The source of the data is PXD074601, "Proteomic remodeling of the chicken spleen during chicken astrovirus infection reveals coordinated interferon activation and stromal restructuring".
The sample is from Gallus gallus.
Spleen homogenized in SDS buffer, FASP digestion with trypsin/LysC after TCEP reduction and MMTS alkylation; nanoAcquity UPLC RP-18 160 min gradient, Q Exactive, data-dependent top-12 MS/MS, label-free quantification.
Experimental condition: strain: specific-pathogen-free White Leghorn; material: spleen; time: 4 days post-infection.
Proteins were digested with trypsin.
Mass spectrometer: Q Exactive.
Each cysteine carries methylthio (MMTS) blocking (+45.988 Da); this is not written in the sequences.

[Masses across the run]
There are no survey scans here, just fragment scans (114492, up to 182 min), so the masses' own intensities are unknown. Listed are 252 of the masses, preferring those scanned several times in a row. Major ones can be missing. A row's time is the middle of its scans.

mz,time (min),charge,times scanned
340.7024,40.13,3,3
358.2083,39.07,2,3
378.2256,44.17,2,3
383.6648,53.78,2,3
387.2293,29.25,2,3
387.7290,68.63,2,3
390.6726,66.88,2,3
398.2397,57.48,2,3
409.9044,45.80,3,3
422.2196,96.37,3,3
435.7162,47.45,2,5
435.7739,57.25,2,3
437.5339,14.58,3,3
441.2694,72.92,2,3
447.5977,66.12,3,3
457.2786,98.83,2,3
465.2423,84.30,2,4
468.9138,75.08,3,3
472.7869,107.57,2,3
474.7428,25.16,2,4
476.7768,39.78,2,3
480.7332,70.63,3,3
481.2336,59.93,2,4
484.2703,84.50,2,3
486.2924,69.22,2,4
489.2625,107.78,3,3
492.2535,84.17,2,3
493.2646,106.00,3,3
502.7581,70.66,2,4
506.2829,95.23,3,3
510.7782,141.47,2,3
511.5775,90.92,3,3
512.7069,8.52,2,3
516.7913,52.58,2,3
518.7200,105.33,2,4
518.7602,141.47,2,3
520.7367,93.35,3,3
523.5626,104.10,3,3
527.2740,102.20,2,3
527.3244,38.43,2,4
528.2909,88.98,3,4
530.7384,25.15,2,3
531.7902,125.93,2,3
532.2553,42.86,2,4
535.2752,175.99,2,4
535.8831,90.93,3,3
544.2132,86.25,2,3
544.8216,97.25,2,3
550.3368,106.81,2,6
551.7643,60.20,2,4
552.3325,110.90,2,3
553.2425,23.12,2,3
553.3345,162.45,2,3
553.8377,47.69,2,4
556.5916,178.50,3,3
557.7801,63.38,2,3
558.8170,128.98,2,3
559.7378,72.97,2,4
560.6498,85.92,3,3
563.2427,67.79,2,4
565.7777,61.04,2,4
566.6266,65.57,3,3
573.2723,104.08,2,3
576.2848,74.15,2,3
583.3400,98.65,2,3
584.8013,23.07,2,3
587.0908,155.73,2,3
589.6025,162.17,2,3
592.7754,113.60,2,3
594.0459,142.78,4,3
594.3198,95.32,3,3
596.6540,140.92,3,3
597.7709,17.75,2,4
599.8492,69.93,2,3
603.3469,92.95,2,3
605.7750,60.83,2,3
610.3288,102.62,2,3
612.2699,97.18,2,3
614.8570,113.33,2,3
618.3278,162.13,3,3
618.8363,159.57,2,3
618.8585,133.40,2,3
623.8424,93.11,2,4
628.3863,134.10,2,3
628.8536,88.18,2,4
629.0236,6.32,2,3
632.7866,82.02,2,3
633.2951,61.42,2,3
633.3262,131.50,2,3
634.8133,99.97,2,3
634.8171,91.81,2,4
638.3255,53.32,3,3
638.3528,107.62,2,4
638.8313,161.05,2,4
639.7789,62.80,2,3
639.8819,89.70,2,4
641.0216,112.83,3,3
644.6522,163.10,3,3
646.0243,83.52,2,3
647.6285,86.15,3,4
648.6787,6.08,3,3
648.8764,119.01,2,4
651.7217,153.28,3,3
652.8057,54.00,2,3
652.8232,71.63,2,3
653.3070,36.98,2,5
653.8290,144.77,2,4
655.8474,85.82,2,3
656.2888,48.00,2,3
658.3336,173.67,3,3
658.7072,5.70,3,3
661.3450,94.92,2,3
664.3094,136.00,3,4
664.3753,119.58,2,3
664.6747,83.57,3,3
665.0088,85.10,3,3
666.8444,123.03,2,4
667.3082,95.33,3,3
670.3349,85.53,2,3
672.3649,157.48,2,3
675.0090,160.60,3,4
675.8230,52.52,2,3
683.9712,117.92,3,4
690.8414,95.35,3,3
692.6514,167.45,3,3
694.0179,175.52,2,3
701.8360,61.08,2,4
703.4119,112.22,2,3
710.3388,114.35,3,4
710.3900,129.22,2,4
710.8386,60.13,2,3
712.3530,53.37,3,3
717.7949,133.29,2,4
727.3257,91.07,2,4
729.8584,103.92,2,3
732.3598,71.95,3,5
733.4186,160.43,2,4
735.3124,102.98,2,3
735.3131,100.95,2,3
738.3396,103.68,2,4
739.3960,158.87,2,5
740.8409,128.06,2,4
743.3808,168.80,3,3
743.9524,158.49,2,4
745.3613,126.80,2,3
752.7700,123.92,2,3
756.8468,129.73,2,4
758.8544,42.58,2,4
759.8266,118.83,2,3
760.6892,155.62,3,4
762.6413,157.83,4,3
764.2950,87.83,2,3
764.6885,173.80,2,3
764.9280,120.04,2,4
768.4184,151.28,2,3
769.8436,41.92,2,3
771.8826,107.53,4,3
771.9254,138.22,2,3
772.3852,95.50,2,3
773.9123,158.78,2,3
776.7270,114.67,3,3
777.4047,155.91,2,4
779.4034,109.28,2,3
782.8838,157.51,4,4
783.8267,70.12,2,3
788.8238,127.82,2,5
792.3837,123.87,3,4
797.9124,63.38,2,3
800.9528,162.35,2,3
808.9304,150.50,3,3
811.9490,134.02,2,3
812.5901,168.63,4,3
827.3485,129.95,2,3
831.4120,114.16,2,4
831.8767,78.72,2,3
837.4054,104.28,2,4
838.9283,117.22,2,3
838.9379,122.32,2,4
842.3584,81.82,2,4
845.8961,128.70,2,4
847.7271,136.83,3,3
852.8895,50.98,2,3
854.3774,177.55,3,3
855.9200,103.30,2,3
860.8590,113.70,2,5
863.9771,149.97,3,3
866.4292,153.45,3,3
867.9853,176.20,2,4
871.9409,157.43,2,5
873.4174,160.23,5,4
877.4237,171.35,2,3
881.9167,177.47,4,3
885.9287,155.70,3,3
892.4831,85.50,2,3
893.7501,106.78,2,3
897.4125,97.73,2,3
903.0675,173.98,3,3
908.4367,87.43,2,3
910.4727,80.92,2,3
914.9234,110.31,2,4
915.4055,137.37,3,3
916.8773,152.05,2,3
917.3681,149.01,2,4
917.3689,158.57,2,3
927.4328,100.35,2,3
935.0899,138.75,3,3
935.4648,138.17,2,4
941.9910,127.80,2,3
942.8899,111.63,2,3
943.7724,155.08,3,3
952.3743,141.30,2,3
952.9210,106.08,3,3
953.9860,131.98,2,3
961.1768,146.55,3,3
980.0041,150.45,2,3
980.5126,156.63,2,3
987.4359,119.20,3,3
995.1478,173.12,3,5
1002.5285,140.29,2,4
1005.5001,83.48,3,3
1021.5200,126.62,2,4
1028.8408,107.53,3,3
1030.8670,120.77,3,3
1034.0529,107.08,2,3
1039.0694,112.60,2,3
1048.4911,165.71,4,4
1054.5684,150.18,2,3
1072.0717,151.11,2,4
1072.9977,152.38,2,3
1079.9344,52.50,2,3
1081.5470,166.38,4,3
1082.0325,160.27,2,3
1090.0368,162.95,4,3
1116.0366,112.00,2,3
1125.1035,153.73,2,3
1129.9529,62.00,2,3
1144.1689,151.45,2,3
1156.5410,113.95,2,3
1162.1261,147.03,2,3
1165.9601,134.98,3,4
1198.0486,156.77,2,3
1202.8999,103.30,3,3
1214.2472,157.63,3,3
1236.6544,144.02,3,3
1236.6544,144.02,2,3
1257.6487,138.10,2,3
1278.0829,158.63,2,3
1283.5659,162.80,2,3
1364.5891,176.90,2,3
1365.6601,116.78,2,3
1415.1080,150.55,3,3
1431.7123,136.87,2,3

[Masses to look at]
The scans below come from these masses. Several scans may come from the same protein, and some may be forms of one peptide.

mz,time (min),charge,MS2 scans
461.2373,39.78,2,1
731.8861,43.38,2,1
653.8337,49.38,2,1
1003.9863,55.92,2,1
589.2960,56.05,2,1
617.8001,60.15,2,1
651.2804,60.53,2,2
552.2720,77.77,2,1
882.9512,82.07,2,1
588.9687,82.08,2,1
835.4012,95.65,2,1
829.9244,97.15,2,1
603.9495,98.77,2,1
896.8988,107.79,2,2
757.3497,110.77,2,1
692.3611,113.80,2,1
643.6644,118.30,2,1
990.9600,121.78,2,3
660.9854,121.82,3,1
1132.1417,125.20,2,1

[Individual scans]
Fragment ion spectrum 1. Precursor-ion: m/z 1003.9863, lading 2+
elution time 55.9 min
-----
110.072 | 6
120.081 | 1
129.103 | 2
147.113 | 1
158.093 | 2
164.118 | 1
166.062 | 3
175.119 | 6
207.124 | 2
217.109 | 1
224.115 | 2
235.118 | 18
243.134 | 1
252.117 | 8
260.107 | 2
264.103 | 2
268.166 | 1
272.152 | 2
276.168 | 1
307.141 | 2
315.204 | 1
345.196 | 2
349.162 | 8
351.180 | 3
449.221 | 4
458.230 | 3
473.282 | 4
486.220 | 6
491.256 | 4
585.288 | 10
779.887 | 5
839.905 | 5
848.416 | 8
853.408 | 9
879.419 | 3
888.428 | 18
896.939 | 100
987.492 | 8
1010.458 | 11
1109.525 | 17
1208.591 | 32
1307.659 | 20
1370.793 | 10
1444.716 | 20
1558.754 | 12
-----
Best candidate: VDPHNHVVVDEFQNTTR
P(correct): 99%
Other possibilities: nothing close
Source protein: glutathione-disulfide reductase (GSR, A0A8V0XZZ4)
Fragment ions: 175.119 -> y1, 276.168 -> y2, 491.256 -> y4, 1010.458 -> y8, 1109.525 -> y9, 1208.591 -> y10, 1307.659 -> y11, 1444.716 -> y12, 1558.754 -> y13, 779.887 -> y13²⁺, 848.416 -> y14²⁺, 896.939 -> y15²⁺, 449.221 -> b4, 158.093 -> y1-NH3, 839.905 -> y14-NH3²⁺, 888.428 -> y15-NH3²⁺, 207.124 -> internal-PH-CO, 235.118 -> internal-PH, 349.162 -> internal-PHN, 351.180 -> internal-NHV, 486.220 -> internal-PHNH, 585.288 -> internal-PHNHV, 110.072 -> immonium H, 120.081 -> immonium F

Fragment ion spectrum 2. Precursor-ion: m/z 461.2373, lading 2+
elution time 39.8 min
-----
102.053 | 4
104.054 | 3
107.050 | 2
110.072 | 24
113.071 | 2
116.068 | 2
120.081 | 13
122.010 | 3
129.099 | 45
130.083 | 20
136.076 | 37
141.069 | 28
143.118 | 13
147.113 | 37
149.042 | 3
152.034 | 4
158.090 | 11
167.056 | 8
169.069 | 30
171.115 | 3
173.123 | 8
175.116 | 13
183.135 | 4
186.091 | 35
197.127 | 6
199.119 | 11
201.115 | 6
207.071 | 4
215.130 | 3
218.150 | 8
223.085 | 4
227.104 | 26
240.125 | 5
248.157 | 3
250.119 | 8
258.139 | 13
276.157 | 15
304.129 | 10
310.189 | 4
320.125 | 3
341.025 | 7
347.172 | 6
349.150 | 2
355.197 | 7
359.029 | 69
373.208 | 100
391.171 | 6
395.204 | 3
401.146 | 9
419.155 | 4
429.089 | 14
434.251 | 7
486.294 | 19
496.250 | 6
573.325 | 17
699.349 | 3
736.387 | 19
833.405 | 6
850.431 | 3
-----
Best candidate: ANYSLPEK
P(correct): 99%
Other possibilities: nothing close
Source protein: Nuclear calmodulin-binding protein (URP, Q9YHD2)
Fragment ions: 147.113 -> y1, 276.157 -> y2, 373.208 -> y3, 486.294 -> y4, 573.325 -> y5, 736.387 -> y6, 850.431 -> y7, 186.091 -> b2, 349.150 -> b3, 355.197 -> y3-H2O, 833.405 -> y7-NH3, 419.155 -> b4-NH3, 158.090 -> a2, 136.076 -> immonium Y

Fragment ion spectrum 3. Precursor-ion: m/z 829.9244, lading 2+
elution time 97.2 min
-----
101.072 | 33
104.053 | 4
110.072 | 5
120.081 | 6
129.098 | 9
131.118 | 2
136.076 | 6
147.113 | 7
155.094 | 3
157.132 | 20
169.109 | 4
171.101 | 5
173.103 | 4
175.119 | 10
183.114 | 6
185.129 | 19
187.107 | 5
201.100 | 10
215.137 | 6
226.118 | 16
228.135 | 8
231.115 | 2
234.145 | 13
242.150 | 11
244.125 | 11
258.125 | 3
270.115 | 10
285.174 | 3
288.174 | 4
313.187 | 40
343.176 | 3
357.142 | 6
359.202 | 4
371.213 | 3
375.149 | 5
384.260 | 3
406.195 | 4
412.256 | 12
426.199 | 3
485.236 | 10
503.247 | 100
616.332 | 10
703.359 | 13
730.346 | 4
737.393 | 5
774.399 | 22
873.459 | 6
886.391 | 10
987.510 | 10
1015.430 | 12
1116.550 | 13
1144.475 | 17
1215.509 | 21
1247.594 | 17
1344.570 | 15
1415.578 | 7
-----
Best candidate: ALQVMENVASLPGDSK
P(correct): 99%
Other possibilities: nothing close
Source protein: Small ribosomal subunit protein mS27 (MRPS27, A0A8V0Y5S8)
Fragment ions: 147.113 -> y1, 234.145 -> y2, 406.195 -> y4, 503.247 -> y5, 616.332 -> y6, 703.359 -> y7, 774.399 -> y8, 987.510 -> y10, 1116.550 -> y11, 1247.594 -> y12, 185.129 -> b2, 313.187 -> b3, 412.256 -> b4, 485.236 -> y5-H2O, 157.132 -> a2, 384.260 -> a4, 228.135 -> internal-QV, 231.115 -> internal-VM, 242.150 -> internal-LQ, 357.142 -> internal-PGDS, 101.072 -> immonium Q, 104.053 -> immonium M

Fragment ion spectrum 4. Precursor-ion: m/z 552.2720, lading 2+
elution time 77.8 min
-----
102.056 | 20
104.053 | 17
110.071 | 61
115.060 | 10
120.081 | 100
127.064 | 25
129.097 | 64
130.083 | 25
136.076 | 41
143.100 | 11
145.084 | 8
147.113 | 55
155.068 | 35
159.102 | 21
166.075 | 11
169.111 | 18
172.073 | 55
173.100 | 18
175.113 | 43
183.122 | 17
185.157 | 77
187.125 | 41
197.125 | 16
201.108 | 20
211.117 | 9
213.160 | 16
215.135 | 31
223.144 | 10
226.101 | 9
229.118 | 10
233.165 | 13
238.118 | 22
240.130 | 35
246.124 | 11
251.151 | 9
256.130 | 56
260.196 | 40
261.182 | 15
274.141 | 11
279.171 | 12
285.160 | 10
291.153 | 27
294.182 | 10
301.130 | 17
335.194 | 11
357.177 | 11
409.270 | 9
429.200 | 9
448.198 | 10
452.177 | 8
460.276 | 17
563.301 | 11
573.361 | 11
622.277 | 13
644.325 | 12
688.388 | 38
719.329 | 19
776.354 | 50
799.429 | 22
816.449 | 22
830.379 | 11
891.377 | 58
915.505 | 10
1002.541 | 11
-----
Best candidate: LVDGPGLCAGR
P(correct): 85%
Other possibilities: nothing close
Source protein: Soluble scavenger receptor cysteine-rich domain-containing protein SSC5D (LOC426820, A0A8V0XE16)
Fragment ions: 452.177 -> y4, 622.277 -> y6, 719.329 -> y7, 776.354 -> y8, 891.377 -> y9, 213.160 -> b2
Looks chimeric with: GNIQDLAELK, 2+, precursor 550.80. Ions: 147.113 -> y1, 172.073 -> b2, 260.196 -> y2, 460.276 -> y4, 573.361 -> y5, 688.388 -> y6, 816.449 -> y7

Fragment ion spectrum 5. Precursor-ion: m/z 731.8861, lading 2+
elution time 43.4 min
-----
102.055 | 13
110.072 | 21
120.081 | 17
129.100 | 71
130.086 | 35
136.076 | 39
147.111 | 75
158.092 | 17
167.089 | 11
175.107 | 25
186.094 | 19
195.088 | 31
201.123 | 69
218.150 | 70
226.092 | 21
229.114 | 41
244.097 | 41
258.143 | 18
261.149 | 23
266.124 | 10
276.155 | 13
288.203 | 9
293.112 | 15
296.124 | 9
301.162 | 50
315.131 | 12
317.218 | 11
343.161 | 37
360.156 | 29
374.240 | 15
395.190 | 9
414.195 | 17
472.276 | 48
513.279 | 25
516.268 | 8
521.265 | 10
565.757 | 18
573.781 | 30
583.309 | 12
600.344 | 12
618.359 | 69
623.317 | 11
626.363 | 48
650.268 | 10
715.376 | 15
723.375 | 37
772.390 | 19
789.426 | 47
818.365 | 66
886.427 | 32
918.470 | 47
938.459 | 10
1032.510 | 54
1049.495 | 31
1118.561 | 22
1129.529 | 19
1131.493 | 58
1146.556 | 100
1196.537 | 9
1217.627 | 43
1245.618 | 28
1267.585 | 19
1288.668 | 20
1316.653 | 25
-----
Best candidate: RLNEIYENNVAK
P(correct): 99%
Other possibilities: nothing close
Source protein: glutathione-disulfide reductase (GSR, A0A8V0XZZ4)
Fragment ions: 147.111 -> y1, 218.150 -> y2, 317.218 -> y3, 513.279 -> b4, 626.363 -> b5, 789.426 -> b6, 918.470 -> b7, 1032.510 -> b8, 1146.556 -> b9, 573.781 -> b9²⁺, 1245.618 -> b10, 623.317 -> b10²⁺, 1316.653 -> b11, 130.086 -> y1-NH3, 201.123 -> y2-NH3, 1129.529 -> b9-NH3, 1118.561 -> a9, 1217.627 -> a10, 1288.668 -> a11, 723.375 -> precursor-NH3²⁺, 293.112 -> internal-YE, 102.055 -> immonium E, 136.076 -> immonium Y
Looks chimeric with: DINAYNGDQPVEK, 2+, precursor 731.84. Ions: 276.155 -> y2, 343.161 -> b3, 414.195 -> b4, 472.276 -> y4, 772.390 -> y7, 886.427 -> y8, 1049.495 -> y9

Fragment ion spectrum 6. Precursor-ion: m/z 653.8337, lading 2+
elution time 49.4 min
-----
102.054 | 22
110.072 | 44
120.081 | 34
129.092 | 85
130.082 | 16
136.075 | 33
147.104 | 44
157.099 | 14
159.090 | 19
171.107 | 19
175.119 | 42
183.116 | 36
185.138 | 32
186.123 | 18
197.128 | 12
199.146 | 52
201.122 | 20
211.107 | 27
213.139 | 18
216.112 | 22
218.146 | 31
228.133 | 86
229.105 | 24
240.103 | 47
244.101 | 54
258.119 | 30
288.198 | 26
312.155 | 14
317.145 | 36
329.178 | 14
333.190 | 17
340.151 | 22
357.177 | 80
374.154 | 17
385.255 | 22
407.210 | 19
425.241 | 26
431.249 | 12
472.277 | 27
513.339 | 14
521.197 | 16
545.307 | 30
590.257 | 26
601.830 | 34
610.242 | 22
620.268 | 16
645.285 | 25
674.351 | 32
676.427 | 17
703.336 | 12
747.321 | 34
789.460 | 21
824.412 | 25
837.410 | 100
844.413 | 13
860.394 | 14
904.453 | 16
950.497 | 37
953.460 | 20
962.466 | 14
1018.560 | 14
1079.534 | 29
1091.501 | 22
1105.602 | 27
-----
Best candidate: LNEIYENNVAK
P(correct): 99%
Other possibilities: nothing close
Source protein: glutathione-disulfide reductase (GSR, A0A8V0XZZ4)
Fragment ions: 218.146 -> y2, 545.307 -> y5, 674.351 -> y6, 837.410 -> y7, 950.497 -> y8, 1079.534 -> y9, 228.133 -> b2, 357.177 -> b3, 201.122 -> y2-NH3, 211.107 -> b2-NH3, 340.151 -> b3-NH3, 329.178 -> a3, 521.197 -> internal-YENN, 102.054 -> immonium E, 136.075 -> immonium Y

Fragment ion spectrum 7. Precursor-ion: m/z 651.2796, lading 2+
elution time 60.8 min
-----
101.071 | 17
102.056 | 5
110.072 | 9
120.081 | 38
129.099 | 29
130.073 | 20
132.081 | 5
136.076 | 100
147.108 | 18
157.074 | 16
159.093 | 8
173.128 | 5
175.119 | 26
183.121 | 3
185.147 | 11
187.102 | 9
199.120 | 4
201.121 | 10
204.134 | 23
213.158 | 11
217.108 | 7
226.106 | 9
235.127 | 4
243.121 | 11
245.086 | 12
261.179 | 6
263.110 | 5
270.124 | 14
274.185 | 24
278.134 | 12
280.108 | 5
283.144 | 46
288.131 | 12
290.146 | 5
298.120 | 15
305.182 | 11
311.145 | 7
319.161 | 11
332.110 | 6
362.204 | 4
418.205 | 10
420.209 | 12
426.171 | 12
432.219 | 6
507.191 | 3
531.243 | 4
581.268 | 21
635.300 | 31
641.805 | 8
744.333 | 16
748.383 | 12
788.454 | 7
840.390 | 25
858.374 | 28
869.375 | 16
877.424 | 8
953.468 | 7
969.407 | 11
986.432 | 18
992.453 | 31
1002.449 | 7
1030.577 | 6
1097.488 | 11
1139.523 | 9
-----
Best candidate: EWQNYYQDR
P(correct): 99%
Other possibilities: nothing close
Source protein: Nuclear calmodulin-binding protein (URP, Q9YHD2)
Fragment ions: 175.119 -> y1, 290.146 -> y2, 418.205 -> y3, 581.268 -> y4, 744.333 -> y5, 858.374 -> y6, 986.432 -> y7, 969.407 -> y7-NH3, 298.120 -> b2-H2O, 102.056 -> a1, 288.131 -> a2, 101.071 -> immonium Q, 136.076 -> immonium Y, 159.093 -> immonium W
Looks chimeric with: YFDEISQDTGK, 2+, precursor 651.80. Ions: 204.134 -> y2, 305.182 -> y3, 420.209 -> y4, 635.300 -> y6, 748.383 -> y7, 877.424 -> y8, 992.453 -> y9, 1139.523 -> y10

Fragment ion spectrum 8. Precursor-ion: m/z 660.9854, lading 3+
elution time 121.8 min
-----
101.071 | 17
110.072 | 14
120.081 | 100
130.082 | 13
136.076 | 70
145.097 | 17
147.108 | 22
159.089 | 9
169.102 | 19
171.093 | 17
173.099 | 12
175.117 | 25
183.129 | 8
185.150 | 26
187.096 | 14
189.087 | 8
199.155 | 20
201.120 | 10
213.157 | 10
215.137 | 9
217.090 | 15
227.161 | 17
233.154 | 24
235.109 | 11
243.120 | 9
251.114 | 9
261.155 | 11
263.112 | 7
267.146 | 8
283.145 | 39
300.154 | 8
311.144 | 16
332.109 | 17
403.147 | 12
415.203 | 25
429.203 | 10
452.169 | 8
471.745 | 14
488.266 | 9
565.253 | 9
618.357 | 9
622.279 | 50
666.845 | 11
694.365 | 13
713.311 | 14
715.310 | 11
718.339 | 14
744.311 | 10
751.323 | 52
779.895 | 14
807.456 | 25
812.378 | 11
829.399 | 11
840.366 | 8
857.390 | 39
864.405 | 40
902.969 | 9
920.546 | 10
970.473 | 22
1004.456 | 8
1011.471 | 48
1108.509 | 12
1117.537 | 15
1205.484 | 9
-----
Best candidate: ISQNHNYIFLEGLQCR
P(correct): 99%
Other possibilities: nothing close
Source protein: Soluble scavenger receptor cysteine-rich domain-containing protein SSC5D (LOC426820, A0A8V0XE16)
Fragment ions: 175.117 -> y1, 452.169 -> y3, 565.253 -> y4, 622.279 -> y5, 751.323 -> y6, 864.405 -> y7, 1011.471 -> y8, 201.120 -> b2, 857.390 -> b7, 429.203 -> b7²⁺, 970.473 -> b8, 1117.537 -> b9, 840.366 -> b7-NH3, 300.154 -> internal-LEG, 101.071 -> immonium Q, 110.072 -> immonium H, 120.081 -> immonium F, 136.076 -> immonium Y

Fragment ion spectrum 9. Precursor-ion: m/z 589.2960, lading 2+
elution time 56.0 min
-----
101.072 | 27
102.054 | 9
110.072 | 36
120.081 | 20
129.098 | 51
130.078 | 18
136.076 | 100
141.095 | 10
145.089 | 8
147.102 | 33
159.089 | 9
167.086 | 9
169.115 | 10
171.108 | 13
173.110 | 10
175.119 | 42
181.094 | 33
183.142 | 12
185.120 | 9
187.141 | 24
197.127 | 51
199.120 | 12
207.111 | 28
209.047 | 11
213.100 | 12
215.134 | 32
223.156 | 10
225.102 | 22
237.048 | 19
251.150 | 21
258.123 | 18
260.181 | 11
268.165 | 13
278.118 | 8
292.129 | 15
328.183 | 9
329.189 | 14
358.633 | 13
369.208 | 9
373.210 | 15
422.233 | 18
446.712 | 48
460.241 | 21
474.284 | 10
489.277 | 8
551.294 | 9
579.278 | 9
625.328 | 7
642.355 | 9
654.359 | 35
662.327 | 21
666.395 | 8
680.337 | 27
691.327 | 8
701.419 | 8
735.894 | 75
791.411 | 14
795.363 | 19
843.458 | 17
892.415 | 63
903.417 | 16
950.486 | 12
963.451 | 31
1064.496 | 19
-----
Best candidate: ITAPDEQFTR
P(correct): 99%
Other possibilities: nothing close
Source protein: Protein O-glucosyltransferase 2 (KDELC1, E1BSM9)
Fragment ions: 175.119 -> y1, 551.294 -> y4, 680.337 -> y5, 795.363 -> y6, 892.415 -> y7, 446.712 -> y7²⁺, 963.451 -> y8, 1064.496 -> y9, 662.327 -> y5-H2O, 197.127 -> b2-H2O, 268.165 -> b3-H2O, 187.141 -> a2, 101.072 -> immonium Q, 102.054 -> immonium E, 120.081 -> immonium F

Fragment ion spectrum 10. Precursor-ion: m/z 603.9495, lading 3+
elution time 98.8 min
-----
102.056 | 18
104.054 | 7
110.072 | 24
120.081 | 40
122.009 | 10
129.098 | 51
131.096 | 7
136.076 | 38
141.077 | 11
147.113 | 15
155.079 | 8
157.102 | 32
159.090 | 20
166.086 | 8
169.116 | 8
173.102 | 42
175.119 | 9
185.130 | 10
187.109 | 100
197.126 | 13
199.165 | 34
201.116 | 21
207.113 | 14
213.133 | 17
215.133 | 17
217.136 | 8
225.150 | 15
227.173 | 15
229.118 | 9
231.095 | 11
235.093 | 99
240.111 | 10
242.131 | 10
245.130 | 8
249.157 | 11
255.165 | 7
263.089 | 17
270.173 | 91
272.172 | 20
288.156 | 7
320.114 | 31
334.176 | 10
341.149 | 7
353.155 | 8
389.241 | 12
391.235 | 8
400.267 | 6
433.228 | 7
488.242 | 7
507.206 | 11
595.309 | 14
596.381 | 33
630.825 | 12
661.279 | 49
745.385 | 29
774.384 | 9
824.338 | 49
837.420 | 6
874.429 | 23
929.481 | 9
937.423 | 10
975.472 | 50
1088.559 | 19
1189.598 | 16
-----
Best candidate: CLGTEATLTECPVKPR
P(correct): 99%
Other possibilities: nothing close
Source protein: Soluble scavenger receptor cysteine-rich domain-containing protein SSC5D (LOC426820, A0A8V0XE16)
Fragment ions: 175.119 -> y1, 272.172 -> y2, 400.267 -> y3, 745.385 -> y6, 874.429 -> y7, 975.472 -> y8, 488.242 -> y8²⁺, 1088.559 -> y9, 1189.598 -> y10, 595.309 -> y10²⁺, 630.825 -> y11²⁺, 774.384 -> y14²⁺, 263.089 -> b2, 320.114 -> b3, 122.009 -> a1, 235.093 -> a2, 102.056 -> immonium E

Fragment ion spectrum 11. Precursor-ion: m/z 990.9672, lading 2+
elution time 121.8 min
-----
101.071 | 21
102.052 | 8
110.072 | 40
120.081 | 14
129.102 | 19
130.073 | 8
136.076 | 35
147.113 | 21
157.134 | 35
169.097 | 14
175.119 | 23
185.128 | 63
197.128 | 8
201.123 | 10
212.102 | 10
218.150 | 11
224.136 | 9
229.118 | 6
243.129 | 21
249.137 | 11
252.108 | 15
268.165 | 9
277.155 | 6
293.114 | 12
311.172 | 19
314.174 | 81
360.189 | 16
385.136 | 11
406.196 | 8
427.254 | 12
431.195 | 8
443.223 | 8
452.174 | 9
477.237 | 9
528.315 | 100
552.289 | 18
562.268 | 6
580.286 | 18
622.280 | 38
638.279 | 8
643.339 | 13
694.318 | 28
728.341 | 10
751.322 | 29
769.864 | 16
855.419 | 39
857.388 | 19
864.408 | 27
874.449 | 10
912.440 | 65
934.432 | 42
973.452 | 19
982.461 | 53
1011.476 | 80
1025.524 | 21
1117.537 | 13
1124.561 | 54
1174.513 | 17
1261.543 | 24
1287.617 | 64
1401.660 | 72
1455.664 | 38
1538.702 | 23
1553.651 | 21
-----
Same neutral mass as scan 8, in a different charge state and at about the same time. Shared peaks include that scan's b7, b9, y1, y3, y5, y6, y7 and y8.
Best candidate: ISQNHNYIFLEGLQCR
P(correct): 90%
Other possibilities: nothing close
Source protein: Soluble scavenger receptor cysteine-rich domain-containing protein SSC5D (LOC426820, A0A8V0XE16)
Fragment ions: 175.119 -> y1, 452.174 -> y3, 622.280 -> y5, 751.322 -> y6, 864.408 -> y7, 1011.476 -> y8, 1124.561 -> y9, 1287.617 -> y10, 1401.660 -> y11, 1538.702 -> y12, 769.864 -> y12²⁺, 934.432 -> y15²⁺, 201.123 -> b2, 443.223 -> b4, 580.286 -> b5, 694.318 -> b6, 857.388 -> b7, 1117.537 -> b9, 311.172 -> b3-H2O, 562.268 -> b5-H2O, 552.289 -> a5, 982.461 -> precursor-NH3²⁺, 252.108 -> internal-NH, 277.155 -> internal-YI, 101.071 -> immonium Q, 110.072 -> immonium H, 120.081 -> immonium F, 136.076 -> immonium Y

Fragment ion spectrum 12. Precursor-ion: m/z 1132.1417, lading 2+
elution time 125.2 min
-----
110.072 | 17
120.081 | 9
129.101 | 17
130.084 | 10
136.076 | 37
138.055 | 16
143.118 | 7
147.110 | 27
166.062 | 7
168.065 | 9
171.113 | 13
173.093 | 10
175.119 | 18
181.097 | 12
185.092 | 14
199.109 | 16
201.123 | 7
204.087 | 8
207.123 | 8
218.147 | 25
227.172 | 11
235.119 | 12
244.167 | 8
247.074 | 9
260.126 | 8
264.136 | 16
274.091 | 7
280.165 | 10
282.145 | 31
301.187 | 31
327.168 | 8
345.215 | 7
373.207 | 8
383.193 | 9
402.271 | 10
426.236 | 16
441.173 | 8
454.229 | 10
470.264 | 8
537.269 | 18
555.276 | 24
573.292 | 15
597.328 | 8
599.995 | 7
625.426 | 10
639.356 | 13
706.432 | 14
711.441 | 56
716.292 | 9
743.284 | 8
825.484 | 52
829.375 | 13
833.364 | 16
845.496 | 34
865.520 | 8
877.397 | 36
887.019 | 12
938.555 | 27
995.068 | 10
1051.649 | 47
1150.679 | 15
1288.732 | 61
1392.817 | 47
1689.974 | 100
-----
Best candidate: TATPTTPTVQNVLINPSLIGPK with an M+1 precursor
P(correct): 90%
Other possibilities: nothing close
Source protein: TATA-box binding protein associated factor 9 (TAF9, A0A8V0ZAG4)
Fragment ions: 244.167 -> y2, 301.187 -> y3, 711.441 -> y7, 825.484 -> y8, 938.555 -> y9, 1051.649 -> y10, 1392.817 -> y13, 1689.974 -> y16, 845.496 -> y16²⁺, 995.068 -> y19²⁺, 173.093 -> b2, 573.292 -> b6, 129.101 -> y1-H2O, 130.084 -> y1-NH3, 887.019 -> y17-H2O²⁺, 454.229 -> b5-H2O, 555.276 -> b6-H2O, 143.118 -> internal-IG-CO, 171.113 -> internal-IG, 181.097 -> internal-TP-H2O, 185.092 -> internal-PS, 199.109 -> internal-TP, 201.123 -> internal-TV, 426.236 -> internal-PTVQ

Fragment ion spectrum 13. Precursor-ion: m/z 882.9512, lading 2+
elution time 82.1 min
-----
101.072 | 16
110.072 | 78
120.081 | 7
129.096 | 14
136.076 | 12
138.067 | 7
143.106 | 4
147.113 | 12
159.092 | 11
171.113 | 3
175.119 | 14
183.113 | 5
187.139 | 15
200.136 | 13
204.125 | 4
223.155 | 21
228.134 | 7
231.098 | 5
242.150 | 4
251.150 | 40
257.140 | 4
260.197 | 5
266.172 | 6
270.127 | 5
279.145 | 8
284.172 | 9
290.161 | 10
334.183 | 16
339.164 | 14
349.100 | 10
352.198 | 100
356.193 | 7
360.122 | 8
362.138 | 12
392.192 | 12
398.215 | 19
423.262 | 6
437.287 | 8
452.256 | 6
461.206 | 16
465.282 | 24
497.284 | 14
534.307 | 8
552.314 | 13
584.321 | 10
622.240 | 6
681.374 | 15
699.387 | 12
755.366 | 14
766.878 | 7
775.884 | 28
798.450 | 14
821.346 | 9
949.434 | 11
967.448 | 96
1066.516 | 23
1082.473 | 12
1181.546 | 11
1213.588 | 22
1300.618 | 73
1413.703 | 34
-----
Best candidate: TIHLSFVPDEEVGGHK
P(correct): 99%
Other possibilities: nothing close
Source protein: N-acyl-aliphatic-L-amino acid amidohydrolase (ACY1, A0A8V1AGV6)
Fragment ions: 147.113 -> y1, 284.172 -> y2, 398.215 -> y4, 497.284 -> y5, 755.366 -> y7, 967.448 -> y9, 1066.516 -> y10, 1213.588 -> y11, 1300.618 -> y12, 1413.703 -> y13, 775.884 -> y14²⁺, 352.198 -> b3, 465.282 -> b4, 552.314 -> b5, 699.387 -> b6, 798.450 -> b7, 949.434 -> y9-H2O, 766.878 -> y14-H2O²⁺, 534.307 -> b5-H2O, 681.374 -> b6-H2O, 437.287 -> a4, 223.155 -> internal-IH-CO, 251.150 -> internal-IH, 110.072 -> immonium H, 120.081 -> immonium F

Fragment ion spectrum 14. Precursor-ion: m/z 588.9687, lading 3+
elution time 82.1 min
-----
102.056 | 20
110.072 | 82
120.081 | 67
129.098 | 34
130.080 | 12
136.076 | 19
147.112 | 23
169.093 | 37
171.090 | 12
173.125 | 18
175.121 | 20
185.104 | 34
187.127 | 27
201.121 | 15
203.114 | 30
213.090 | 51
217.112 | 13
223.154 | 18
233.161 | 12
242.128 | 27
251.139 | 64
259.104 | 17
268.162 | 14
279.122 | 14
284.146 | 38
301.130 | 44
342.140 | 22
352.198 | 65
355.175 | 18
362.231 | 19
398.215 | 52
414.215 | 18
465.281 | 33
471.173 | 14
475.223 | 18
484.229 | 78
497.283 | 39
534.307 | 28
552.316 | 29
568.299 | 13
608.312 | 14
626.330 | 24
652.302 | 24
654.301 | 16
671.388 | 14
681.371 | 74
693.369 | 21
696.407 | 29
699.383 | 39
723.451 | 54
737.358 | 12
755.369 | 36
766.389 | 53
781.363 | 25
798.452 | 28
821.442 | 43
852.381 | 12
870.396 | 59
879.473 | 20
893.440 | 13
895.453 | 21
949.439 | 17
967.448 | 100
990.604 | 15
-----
The same neutral mass as scan 13, at another charge and at about the same time. The peaks in common include that scan's b5, b6, b7, y1, y4, y5, y7 and y9.
Best candidate: TIHLSFVPDEEVGGHK
P(correct): 99%
Other possibilities: nothing close
Source protein: N-acyl-aliphatic-L-amino acid amidohydrolase (ACY1, A0A8V1AGV6)
Fragment ions: 147.112 -> y1, 398.215 -> y4, 497.283 -> y5, 626.330 -> y6, 755.369 -> y7, 870.396 -> y8, 967.448 -> y9, 484.229 -> y9²⁺, 352.198 -> b3, 465.281 -> b4, 552.316 -> b5, 699.383 -> b6, 798.452 -> b7, 608.312 -> y6-H2O, 737.358 -> y7-H2O, 852.381 -> y8-H2O, 949.439 -> y9-H2O, 475.223 -> y9-H2O²⁺, 534.307 -> b5-H2O, 681.371 -> b6-H2O, 671.388 -> a6, 471.173 -> internal-PDEE, 102.056 -> immonium E, 110.072 -> immonium H, 120.081 -> immonium F

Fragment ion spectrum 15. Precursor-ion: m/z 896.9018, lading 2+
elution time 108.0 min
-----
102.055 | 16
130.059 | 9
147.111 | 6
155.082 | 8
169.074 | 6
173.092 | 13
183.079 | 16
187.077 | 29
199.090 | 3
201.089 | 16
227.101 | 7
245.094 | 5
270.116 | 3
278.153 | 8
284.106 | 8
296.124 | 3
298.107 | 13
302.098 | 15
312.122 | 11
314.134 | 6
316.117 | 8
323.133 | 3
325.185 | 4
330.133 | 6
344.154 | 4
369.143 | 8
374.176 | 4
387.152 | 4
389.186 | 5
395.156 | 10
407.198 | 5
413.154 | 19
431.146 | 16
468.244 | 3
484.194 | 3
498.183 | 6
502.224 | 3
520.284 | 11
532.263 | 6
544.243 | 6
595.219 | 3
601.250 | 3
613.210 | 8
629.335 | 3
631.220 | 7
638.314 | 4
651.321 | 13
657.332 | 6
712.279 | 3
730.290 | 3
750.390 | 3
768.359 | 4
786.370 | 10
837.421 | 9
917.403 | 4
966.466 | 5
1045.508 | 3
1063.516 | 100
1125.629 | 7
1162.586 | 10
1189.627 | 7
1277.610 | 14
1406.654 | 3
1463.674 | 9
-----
Best candidate: EAEGEDVPESVMLEMK
P(correct): 99%
Other possibilities: nothing close
Source protein: Nuclear calmodulin-binding protein (URP, Q9YHD2)
Fragment ions: 147.111 -> y1, 278.153 -> y2, 407.198 -> y3, 520.284 -> y4, 651.321 -> y5, 750.390 -> y6, 837.421 -> y7, 966.466 -> y8, 1063.516 -> y9, 532.263 -> y9²⁺, 1162.586 -> y10, 1277.610 -> y11, 1406.654 -> y12, 1463.674 -> y13, 201.089 -> b2, 330.133 -> b3, 387.152 -> b4, 631.220 -> b6, 730.290 -> b7, 389.186 -> y3-H2O, 1045.508 -> y9-H2O, 183.079 -> b2-H2O, 312.122 -> b3-H2O, 369.143 -> b4-H2O, 498.183 -> b5-H2O, 613.210 -> b6-H2O, 712.279 -> b7-H2O, 102.055 -> a1, 173.092 -> a2, 227.101 -> internal-PE, 296.124 -> internal-PES-H2O, 298.107 -> internal-EGE-H2O, 302.098 -> internal-GED, 314.134 -> internal-PES, 316.117 -> internal-EGE, 374.176 -> internal-MLE, 544.243 -> internal-PESVM, 657.332 -> internal-PESVML

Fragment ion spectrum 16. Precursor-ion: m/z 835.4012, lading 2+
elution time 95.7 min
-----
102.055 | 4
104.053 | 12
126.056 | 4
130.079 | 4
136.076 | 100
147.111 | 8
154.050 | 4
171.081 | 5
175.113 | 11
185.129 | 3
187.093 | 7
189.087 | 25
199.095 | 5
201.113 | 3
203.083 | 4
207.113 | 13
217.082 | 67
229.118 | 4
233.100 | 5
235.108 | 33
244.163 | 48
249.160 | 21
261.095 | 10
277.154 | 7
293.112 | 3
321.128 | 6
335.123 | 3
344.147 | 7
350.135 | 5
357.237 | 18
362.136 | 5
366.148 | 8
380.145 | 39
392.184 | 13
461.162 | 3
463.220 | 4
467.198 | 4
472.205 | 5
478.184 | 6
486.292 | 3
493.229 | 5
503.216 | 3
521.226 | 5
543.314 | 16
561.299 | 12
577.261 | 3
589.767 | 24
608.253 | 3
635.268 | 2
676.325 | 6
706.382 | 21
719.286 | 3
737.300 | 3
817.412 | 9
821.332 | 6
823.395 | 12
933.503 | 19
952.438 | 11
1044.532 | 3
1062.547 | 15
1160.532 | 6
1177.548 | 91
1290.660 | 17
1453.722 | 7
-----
Best candidate: SEYLDEVQYGELPK
P(correct): 99%
Other possibilities: nothing close
Source protein: Nuclear calmodulin-binding protein (URP, Q9YHD2)
Fragment ions: 147.111 -> y1, 244.163 -> y2, 486.292 -> y4, 543.314 -> y5, 706.382 -> y6, 933.503 -> y8, 1062.547 -> y9, 1290.660 -> y11, 1453.722 -> y12, 217.082 -> b2, 380.145 -> b3, 493.229 -> b4, 608.253 -> b5, 737.300 -> b6, 817.412 -> y7-NH3, 1044.532 -> y9-H2O, 362.136 -> b3-H2O, 719.286 -> b6-H2O, 189.087 -> a2, 229.118 -> internal-LD, 249.160 -> internal-YL-CO, 277.154 -> internal-YL, 293.112 -> internal-EY, 344.147 -> internal-DEV, 350.135 -> internal-YGE, 392.184 -> internal-YLD, 463.220 -> internal-YGEL, 472.205 -> internal-DEVQ, 521.226 -> internal-EYLD, 102.055 -> immonium E, 136.076 -> immonium Y

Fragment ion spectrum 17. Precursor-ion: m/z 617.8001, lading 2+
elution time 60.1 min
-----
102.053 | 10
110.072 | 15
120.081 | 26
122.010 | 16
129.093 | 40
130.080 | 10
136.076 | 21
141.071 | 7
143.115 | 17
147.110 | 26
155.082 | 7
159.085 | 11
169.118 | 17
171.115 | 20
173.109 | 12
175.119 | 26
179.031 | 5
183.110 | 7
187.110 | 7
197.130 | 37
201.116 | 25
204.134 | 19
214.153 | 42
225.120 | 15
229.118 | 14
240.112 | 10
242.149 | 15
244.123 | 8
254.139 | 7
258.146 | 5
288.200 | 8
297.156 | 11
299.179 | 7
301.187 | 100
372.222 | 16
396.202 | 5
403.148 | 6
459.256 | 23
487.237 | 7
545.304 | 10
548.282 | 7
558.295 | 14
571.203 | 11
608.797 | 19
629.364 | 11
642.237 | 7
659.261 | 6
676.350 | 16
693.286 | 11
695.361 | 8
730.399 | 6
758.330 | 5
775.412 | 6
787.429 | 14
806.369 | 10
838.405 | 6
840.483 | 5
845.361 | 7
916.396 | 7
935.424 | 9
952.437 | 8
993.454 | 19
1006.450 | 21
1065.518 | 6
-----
Best candidate: QLGCGTAVSAPGK
P(correct): 99%
Other possibilities: nothing close
Source protein: Soluble scavenger receptor cysteine-rich domain-containing protein SSC5D (LOC426820, A0A8V0XE16)
Fragment ions: 147.110 -> y1, 204.134 -> y2, 301.187 -> y3, 372.222 -> y4, 459.256 -> y5, 629.364 -> y7, 730.399 -> y8, 787.429 -> y9, 993.454 -> y11, 242.149 -> b2, 187.110 -> y2-NH3, 225.120 -> b2-NH3, 659.261 -> b7-H2O, 758.330 -> b8-H2O, 845.361 -> b9-H2O, 916.396 -> b10-H2O, 214.153 -> a2, 608.797 -> precursor-H2O²⁺, 258.146 -> internal-AVS

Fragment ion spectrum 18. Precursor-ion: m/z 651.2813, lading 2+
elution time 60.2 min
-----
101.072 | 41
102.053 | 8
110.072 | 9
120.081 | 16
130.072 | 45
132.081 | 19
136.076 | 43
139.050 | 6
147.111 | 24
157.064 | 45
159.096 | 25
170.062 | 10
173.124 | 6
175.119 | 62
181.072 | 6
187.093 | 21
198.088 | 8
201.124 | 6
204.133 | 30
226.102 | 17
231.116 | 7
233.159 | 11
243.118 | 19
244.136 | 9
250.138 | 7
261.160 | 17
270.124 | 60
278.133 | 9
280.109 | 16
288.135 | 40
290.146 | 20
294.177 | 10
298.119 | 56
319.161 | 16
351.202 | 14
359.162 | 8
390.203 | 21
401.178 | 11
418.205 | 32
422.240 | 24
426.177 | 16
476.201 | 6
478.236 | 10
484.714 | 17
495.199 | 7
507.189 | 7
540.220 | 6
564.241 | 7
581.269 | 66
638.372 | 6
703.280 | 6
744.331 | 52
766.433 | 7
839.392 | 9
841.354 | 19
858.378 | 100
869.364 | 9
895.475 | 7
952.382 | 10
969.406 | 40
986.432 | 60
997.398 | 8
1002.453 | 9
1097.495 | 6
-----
The same precursor as scan 7. Recurring here: scan 7's y1, y2, y3, y4, y5, y6 and y7.
Best candidate: EWQNYYQDR
P(correct): 99%
Other possibilities: nothing close
Source protein: Nuclear calmodulin-binding protein (URP, Q9YHD2)
Fragment ions: 175.119 -> y1, 290.146 -> y2, 418.205 -> y3, 581.269 -> y4, 744.331 -> y5, 858.378 -> y6, 986.432 -> y7, 401.178 -> y3-NH3, 564.241 -> y4-NH3, 841.354 -> y6-NH3, 969.406 -> y7-NH3, 484.714 -> y7-H2O²⁺, 298.119 -> b2-H2O, 426.177 -> b3-H2O, 540.220 -> b4-H2O, 703.280 -> b5-H2O, 102.053 -> a1, 288.135 -> a2, 101.072 -> immonium Q, 136.076 -> immonium Y

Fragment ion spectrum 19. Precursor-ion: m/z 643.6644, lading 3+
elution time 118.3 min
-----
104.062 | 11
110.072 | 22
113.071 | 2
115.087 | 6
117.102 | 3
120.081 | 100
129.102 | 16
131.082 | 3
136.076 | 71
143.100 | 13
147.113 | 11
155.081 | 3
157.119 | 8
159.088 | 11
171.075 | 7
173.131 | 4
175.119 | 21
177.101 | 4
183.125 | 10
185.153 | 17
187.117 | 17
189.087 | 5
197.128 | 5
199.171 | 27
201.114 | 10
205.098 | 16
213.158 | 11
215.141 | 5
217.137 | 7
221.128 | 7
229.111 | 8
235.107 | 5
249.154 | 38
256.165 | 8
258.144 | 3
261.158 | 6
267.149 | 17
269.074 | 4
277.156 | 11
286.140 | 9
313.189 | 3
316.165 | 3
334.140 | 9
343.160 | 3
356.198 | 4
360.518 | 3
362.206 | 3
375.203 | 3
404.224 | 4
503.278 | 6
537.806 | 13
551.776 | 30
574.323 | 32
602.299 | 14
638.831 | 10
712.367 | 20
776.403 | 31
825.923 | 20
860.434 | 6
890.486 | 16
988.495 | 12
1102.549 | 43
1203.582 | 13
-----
Best candidate: IYSTLFTPMYHAVTQR with an M+1 precursor
P(correct): 80%
Other possibilities: nothing close
Source protein: glutathione-disulfide reductase (GSR, A0A8V0XZZ4), if the peptide is right
Fragment ions: 175.119 -> y1, 404.224 -> y3, 574.323 -> y5, 356.198 -> y6²⁺, 1102.549 -> y9, 551.776 -> y9²⁺, 1203.582 -> y10, 602.299 -> y10²⁺, 277.156 -> b2, 171.075 -> internal-ST-H2O, 189.087 -> internal-ST, 197.128 -> internal-TL-H2O, 215.141 -> internal-TL, 261.158 -> internal-LF, 362.206 -> internal-TLF, 110.072 -> immonium H, 120.081 -> immonium F, 136.076 -> immonium Y

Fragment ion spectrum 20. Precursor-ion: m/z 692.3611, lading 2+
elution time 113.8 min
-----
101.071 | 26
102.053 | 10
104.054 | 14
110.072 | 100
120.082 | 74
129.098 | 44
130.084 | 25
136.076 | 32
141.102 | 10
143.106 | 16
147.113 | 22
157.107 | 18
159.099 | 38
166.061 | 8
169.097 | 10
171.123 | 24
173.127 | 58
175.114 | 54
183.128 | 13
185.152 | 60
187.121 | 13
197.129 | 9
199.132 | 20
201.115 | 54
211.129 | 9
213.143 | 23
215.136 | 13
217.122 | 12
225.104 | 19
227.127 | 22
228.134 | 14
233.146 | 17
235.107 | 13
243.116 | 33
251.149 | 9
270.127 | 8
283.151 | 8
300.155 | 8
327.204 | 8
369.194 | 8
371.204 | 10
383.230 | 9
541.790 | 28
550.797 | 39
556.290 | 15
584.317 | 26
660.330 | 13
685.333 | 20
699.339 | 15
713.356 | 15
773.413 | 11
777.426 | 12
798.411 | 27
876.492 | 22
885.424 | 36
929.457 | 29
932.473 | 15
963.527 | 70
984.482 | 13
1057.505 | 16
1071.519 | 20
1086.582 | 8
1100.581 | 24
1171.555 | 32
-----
Best candidate: VINQMLEFAYR
P(correct): 99%
Other possibilities: nothing close
Source protein: TATA-box binding protein associated factor 9 (TAF9, A0A8V0ZAG4)
Fragment ions: 556.290 -> y4, 685.333 -> y5, 798.411 -> y6, 929.457 -> y7, 1057.505 -> y8, 1171.555 -> y9, 327.204 -> b3, 157.107 -> y1-H2O, 101.071 -> immonium Q, 104.054 -> immonium M, 120.082 -> immonium F, 136.076 -> immonium Y

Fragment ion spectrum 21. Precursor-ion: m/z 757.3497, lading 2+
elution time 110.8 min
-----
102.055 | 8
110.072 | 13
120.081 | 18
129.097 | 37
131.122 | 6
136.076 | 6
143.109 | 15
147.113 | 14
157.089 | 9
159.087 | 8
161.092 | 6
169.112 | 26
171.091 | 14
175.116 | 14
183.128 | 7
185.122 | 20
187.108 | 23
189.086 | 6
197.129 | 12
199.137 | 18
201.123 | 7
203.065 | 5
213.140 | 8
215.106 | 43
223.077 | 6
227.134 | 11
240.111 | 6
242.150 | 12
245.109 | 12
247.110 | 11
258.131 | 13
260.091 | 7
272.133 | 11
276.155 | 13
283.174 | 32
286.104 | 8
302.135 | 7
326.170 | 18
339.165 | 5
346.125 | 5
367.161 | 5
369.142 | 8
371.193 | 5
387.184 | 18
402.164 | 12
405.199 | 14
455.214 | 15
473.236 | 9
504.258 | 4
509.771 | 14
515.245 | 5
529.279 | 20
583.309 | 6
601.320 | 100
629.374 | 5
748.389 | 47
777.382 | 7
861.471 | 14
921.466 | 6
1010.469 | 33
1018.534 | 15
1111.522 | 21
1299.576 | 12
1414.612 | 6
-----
Best candidate: VDSTTCLFPVEEK
P(correct): 99%
Other possibilities: nothing close
Source protein: Glutamine--fructose-6-phosphate aminotransferase [isomerizing] 1 (GFPT1, A0A8V0Z9C7)
Fragment ions: 147.113 -> y1, 276.155 -> y2, 405.199 -> y3, 601.320 -> y5, 748.389 -> y6, 861.471 -> y7, 1010.469 -> y8, 1111.522 -> y9, 1414.612 -> y12, 215.106 -> b2, 302.135 -> b3, 387.184 -> y3-H2O, 583.309 -> y5-H2O, 187.108 -> a2, 161.092 -> internal-ST-CO, 189.086 -> internal-ST, 197.129 -> internal-PV, 203.065 -> internal-DS, 326.170 -> internal-PVE, 455.214 -> internal-PVEE, 473.236 -> internal-FPVE, 102.055 -> immonium E, 120.081 -> immonium F

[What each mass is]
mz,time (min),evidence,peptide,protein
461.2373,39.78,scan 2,ANYSLPEK,URP
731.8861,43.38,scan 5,RLNEIYENNVAK,GSR
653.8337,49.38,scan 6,LNEIYENNVAK,GSR
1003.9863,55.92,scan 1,VDPHNHVVVDEFQNTTR,GSR
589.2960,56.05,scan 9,ITAPDEQFTR,KDELC1
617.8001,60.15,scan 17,QLGCGTAVSAPGK,Soluble scavenger receptor cysteine-rich domain-containing protein SSC5D (A0A8V0XE16)
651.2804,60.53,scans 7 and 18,EWQNYYQDR,URP
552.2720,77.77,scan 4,LVDGPGLCAGR,Soluble scavenger receptor cysteine-rich domain-containing protein SSC5D (A0A8V0XE16)
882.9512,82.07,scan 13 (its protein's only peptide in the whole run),TIHLSFVPDEEVGGHK,ACY1 (rests on one peptide)
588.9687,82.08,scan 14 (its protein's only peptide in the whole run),TIHLSFVPDEEVGGHK,ACY1 (rests on one peptide)
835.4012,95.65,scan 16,SEYLDEVQYGELPK,URP
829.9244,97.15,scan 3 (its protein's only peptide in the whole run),ALQVMENVASLPGDSK,MRPS27 (rests on one peptide)
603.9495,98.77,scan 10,CLGTEATLTECPVKPR,Soluble scavenger receptor cysteine-rich domain-containing protein SSC5D (A0A8V0XE16)
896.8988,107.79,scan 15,EAEGEDVPESVMLEMK,URP
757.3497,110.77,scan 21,VDSTTCLFPVEEK,GFPT1
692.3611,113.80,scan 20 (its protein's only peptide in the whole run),VINQMLEFAYR,TAF9 (rests on one peptide)
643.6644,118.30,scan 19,IYSTLFTPMYHAVTQR with an M+1 precursor (uncertain),"GSR, if the peptide is right"
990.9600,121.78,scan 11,ISQNHNYIFLEGLQCR,Soluble scavenger receptor cysteine-rich domain-containing protein SSC5D (A0A8V0XE16)
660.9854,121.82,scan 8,ISQNHNYIFLEGLQCR,Soluble scavenger receptor cysteine-rich domain-containing protein SSC5D (A0A8V0XE16)
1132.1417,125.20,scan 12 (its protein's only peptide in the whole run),TATPTTPTVQNVLINPSLIGPK with an M+1 precursor,TAF9 (rests on one peptide)

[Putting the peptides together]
- Scans 1, 5 and 6: 3 peptides of glutathione-disulfide reductase (GSR, A0A8V0XZZ4). These scans cover residues 106-117 and 305-321 of its 476 residues. Scan 19 may belong here too.
- Scans 2, 7, 15, 16 and 18: 4 peptides of Nuclear calmodulin-binding protein (URP, Q9YHD2). These scans cover residues 592-629 and 736-744 of its 757 residues.
- Scans 4, 8, 10, 11 and 17: 4 peptides of Soluble scavenger receptor cysteine-rich domain-containing protein SSC5D (LOC426820, A0A8V0XE16). These scans cover residues 595-605, 884-899, 1632-1644 and 1754-1769 of its 1888 residues.
- Scans 12 and 20: 2 peptides of TATA-box binding protein associated factor 9 (TAF9, A0A8V0ZAG4). These scans cover residues 102-112 and 267-288 of its 325 residues.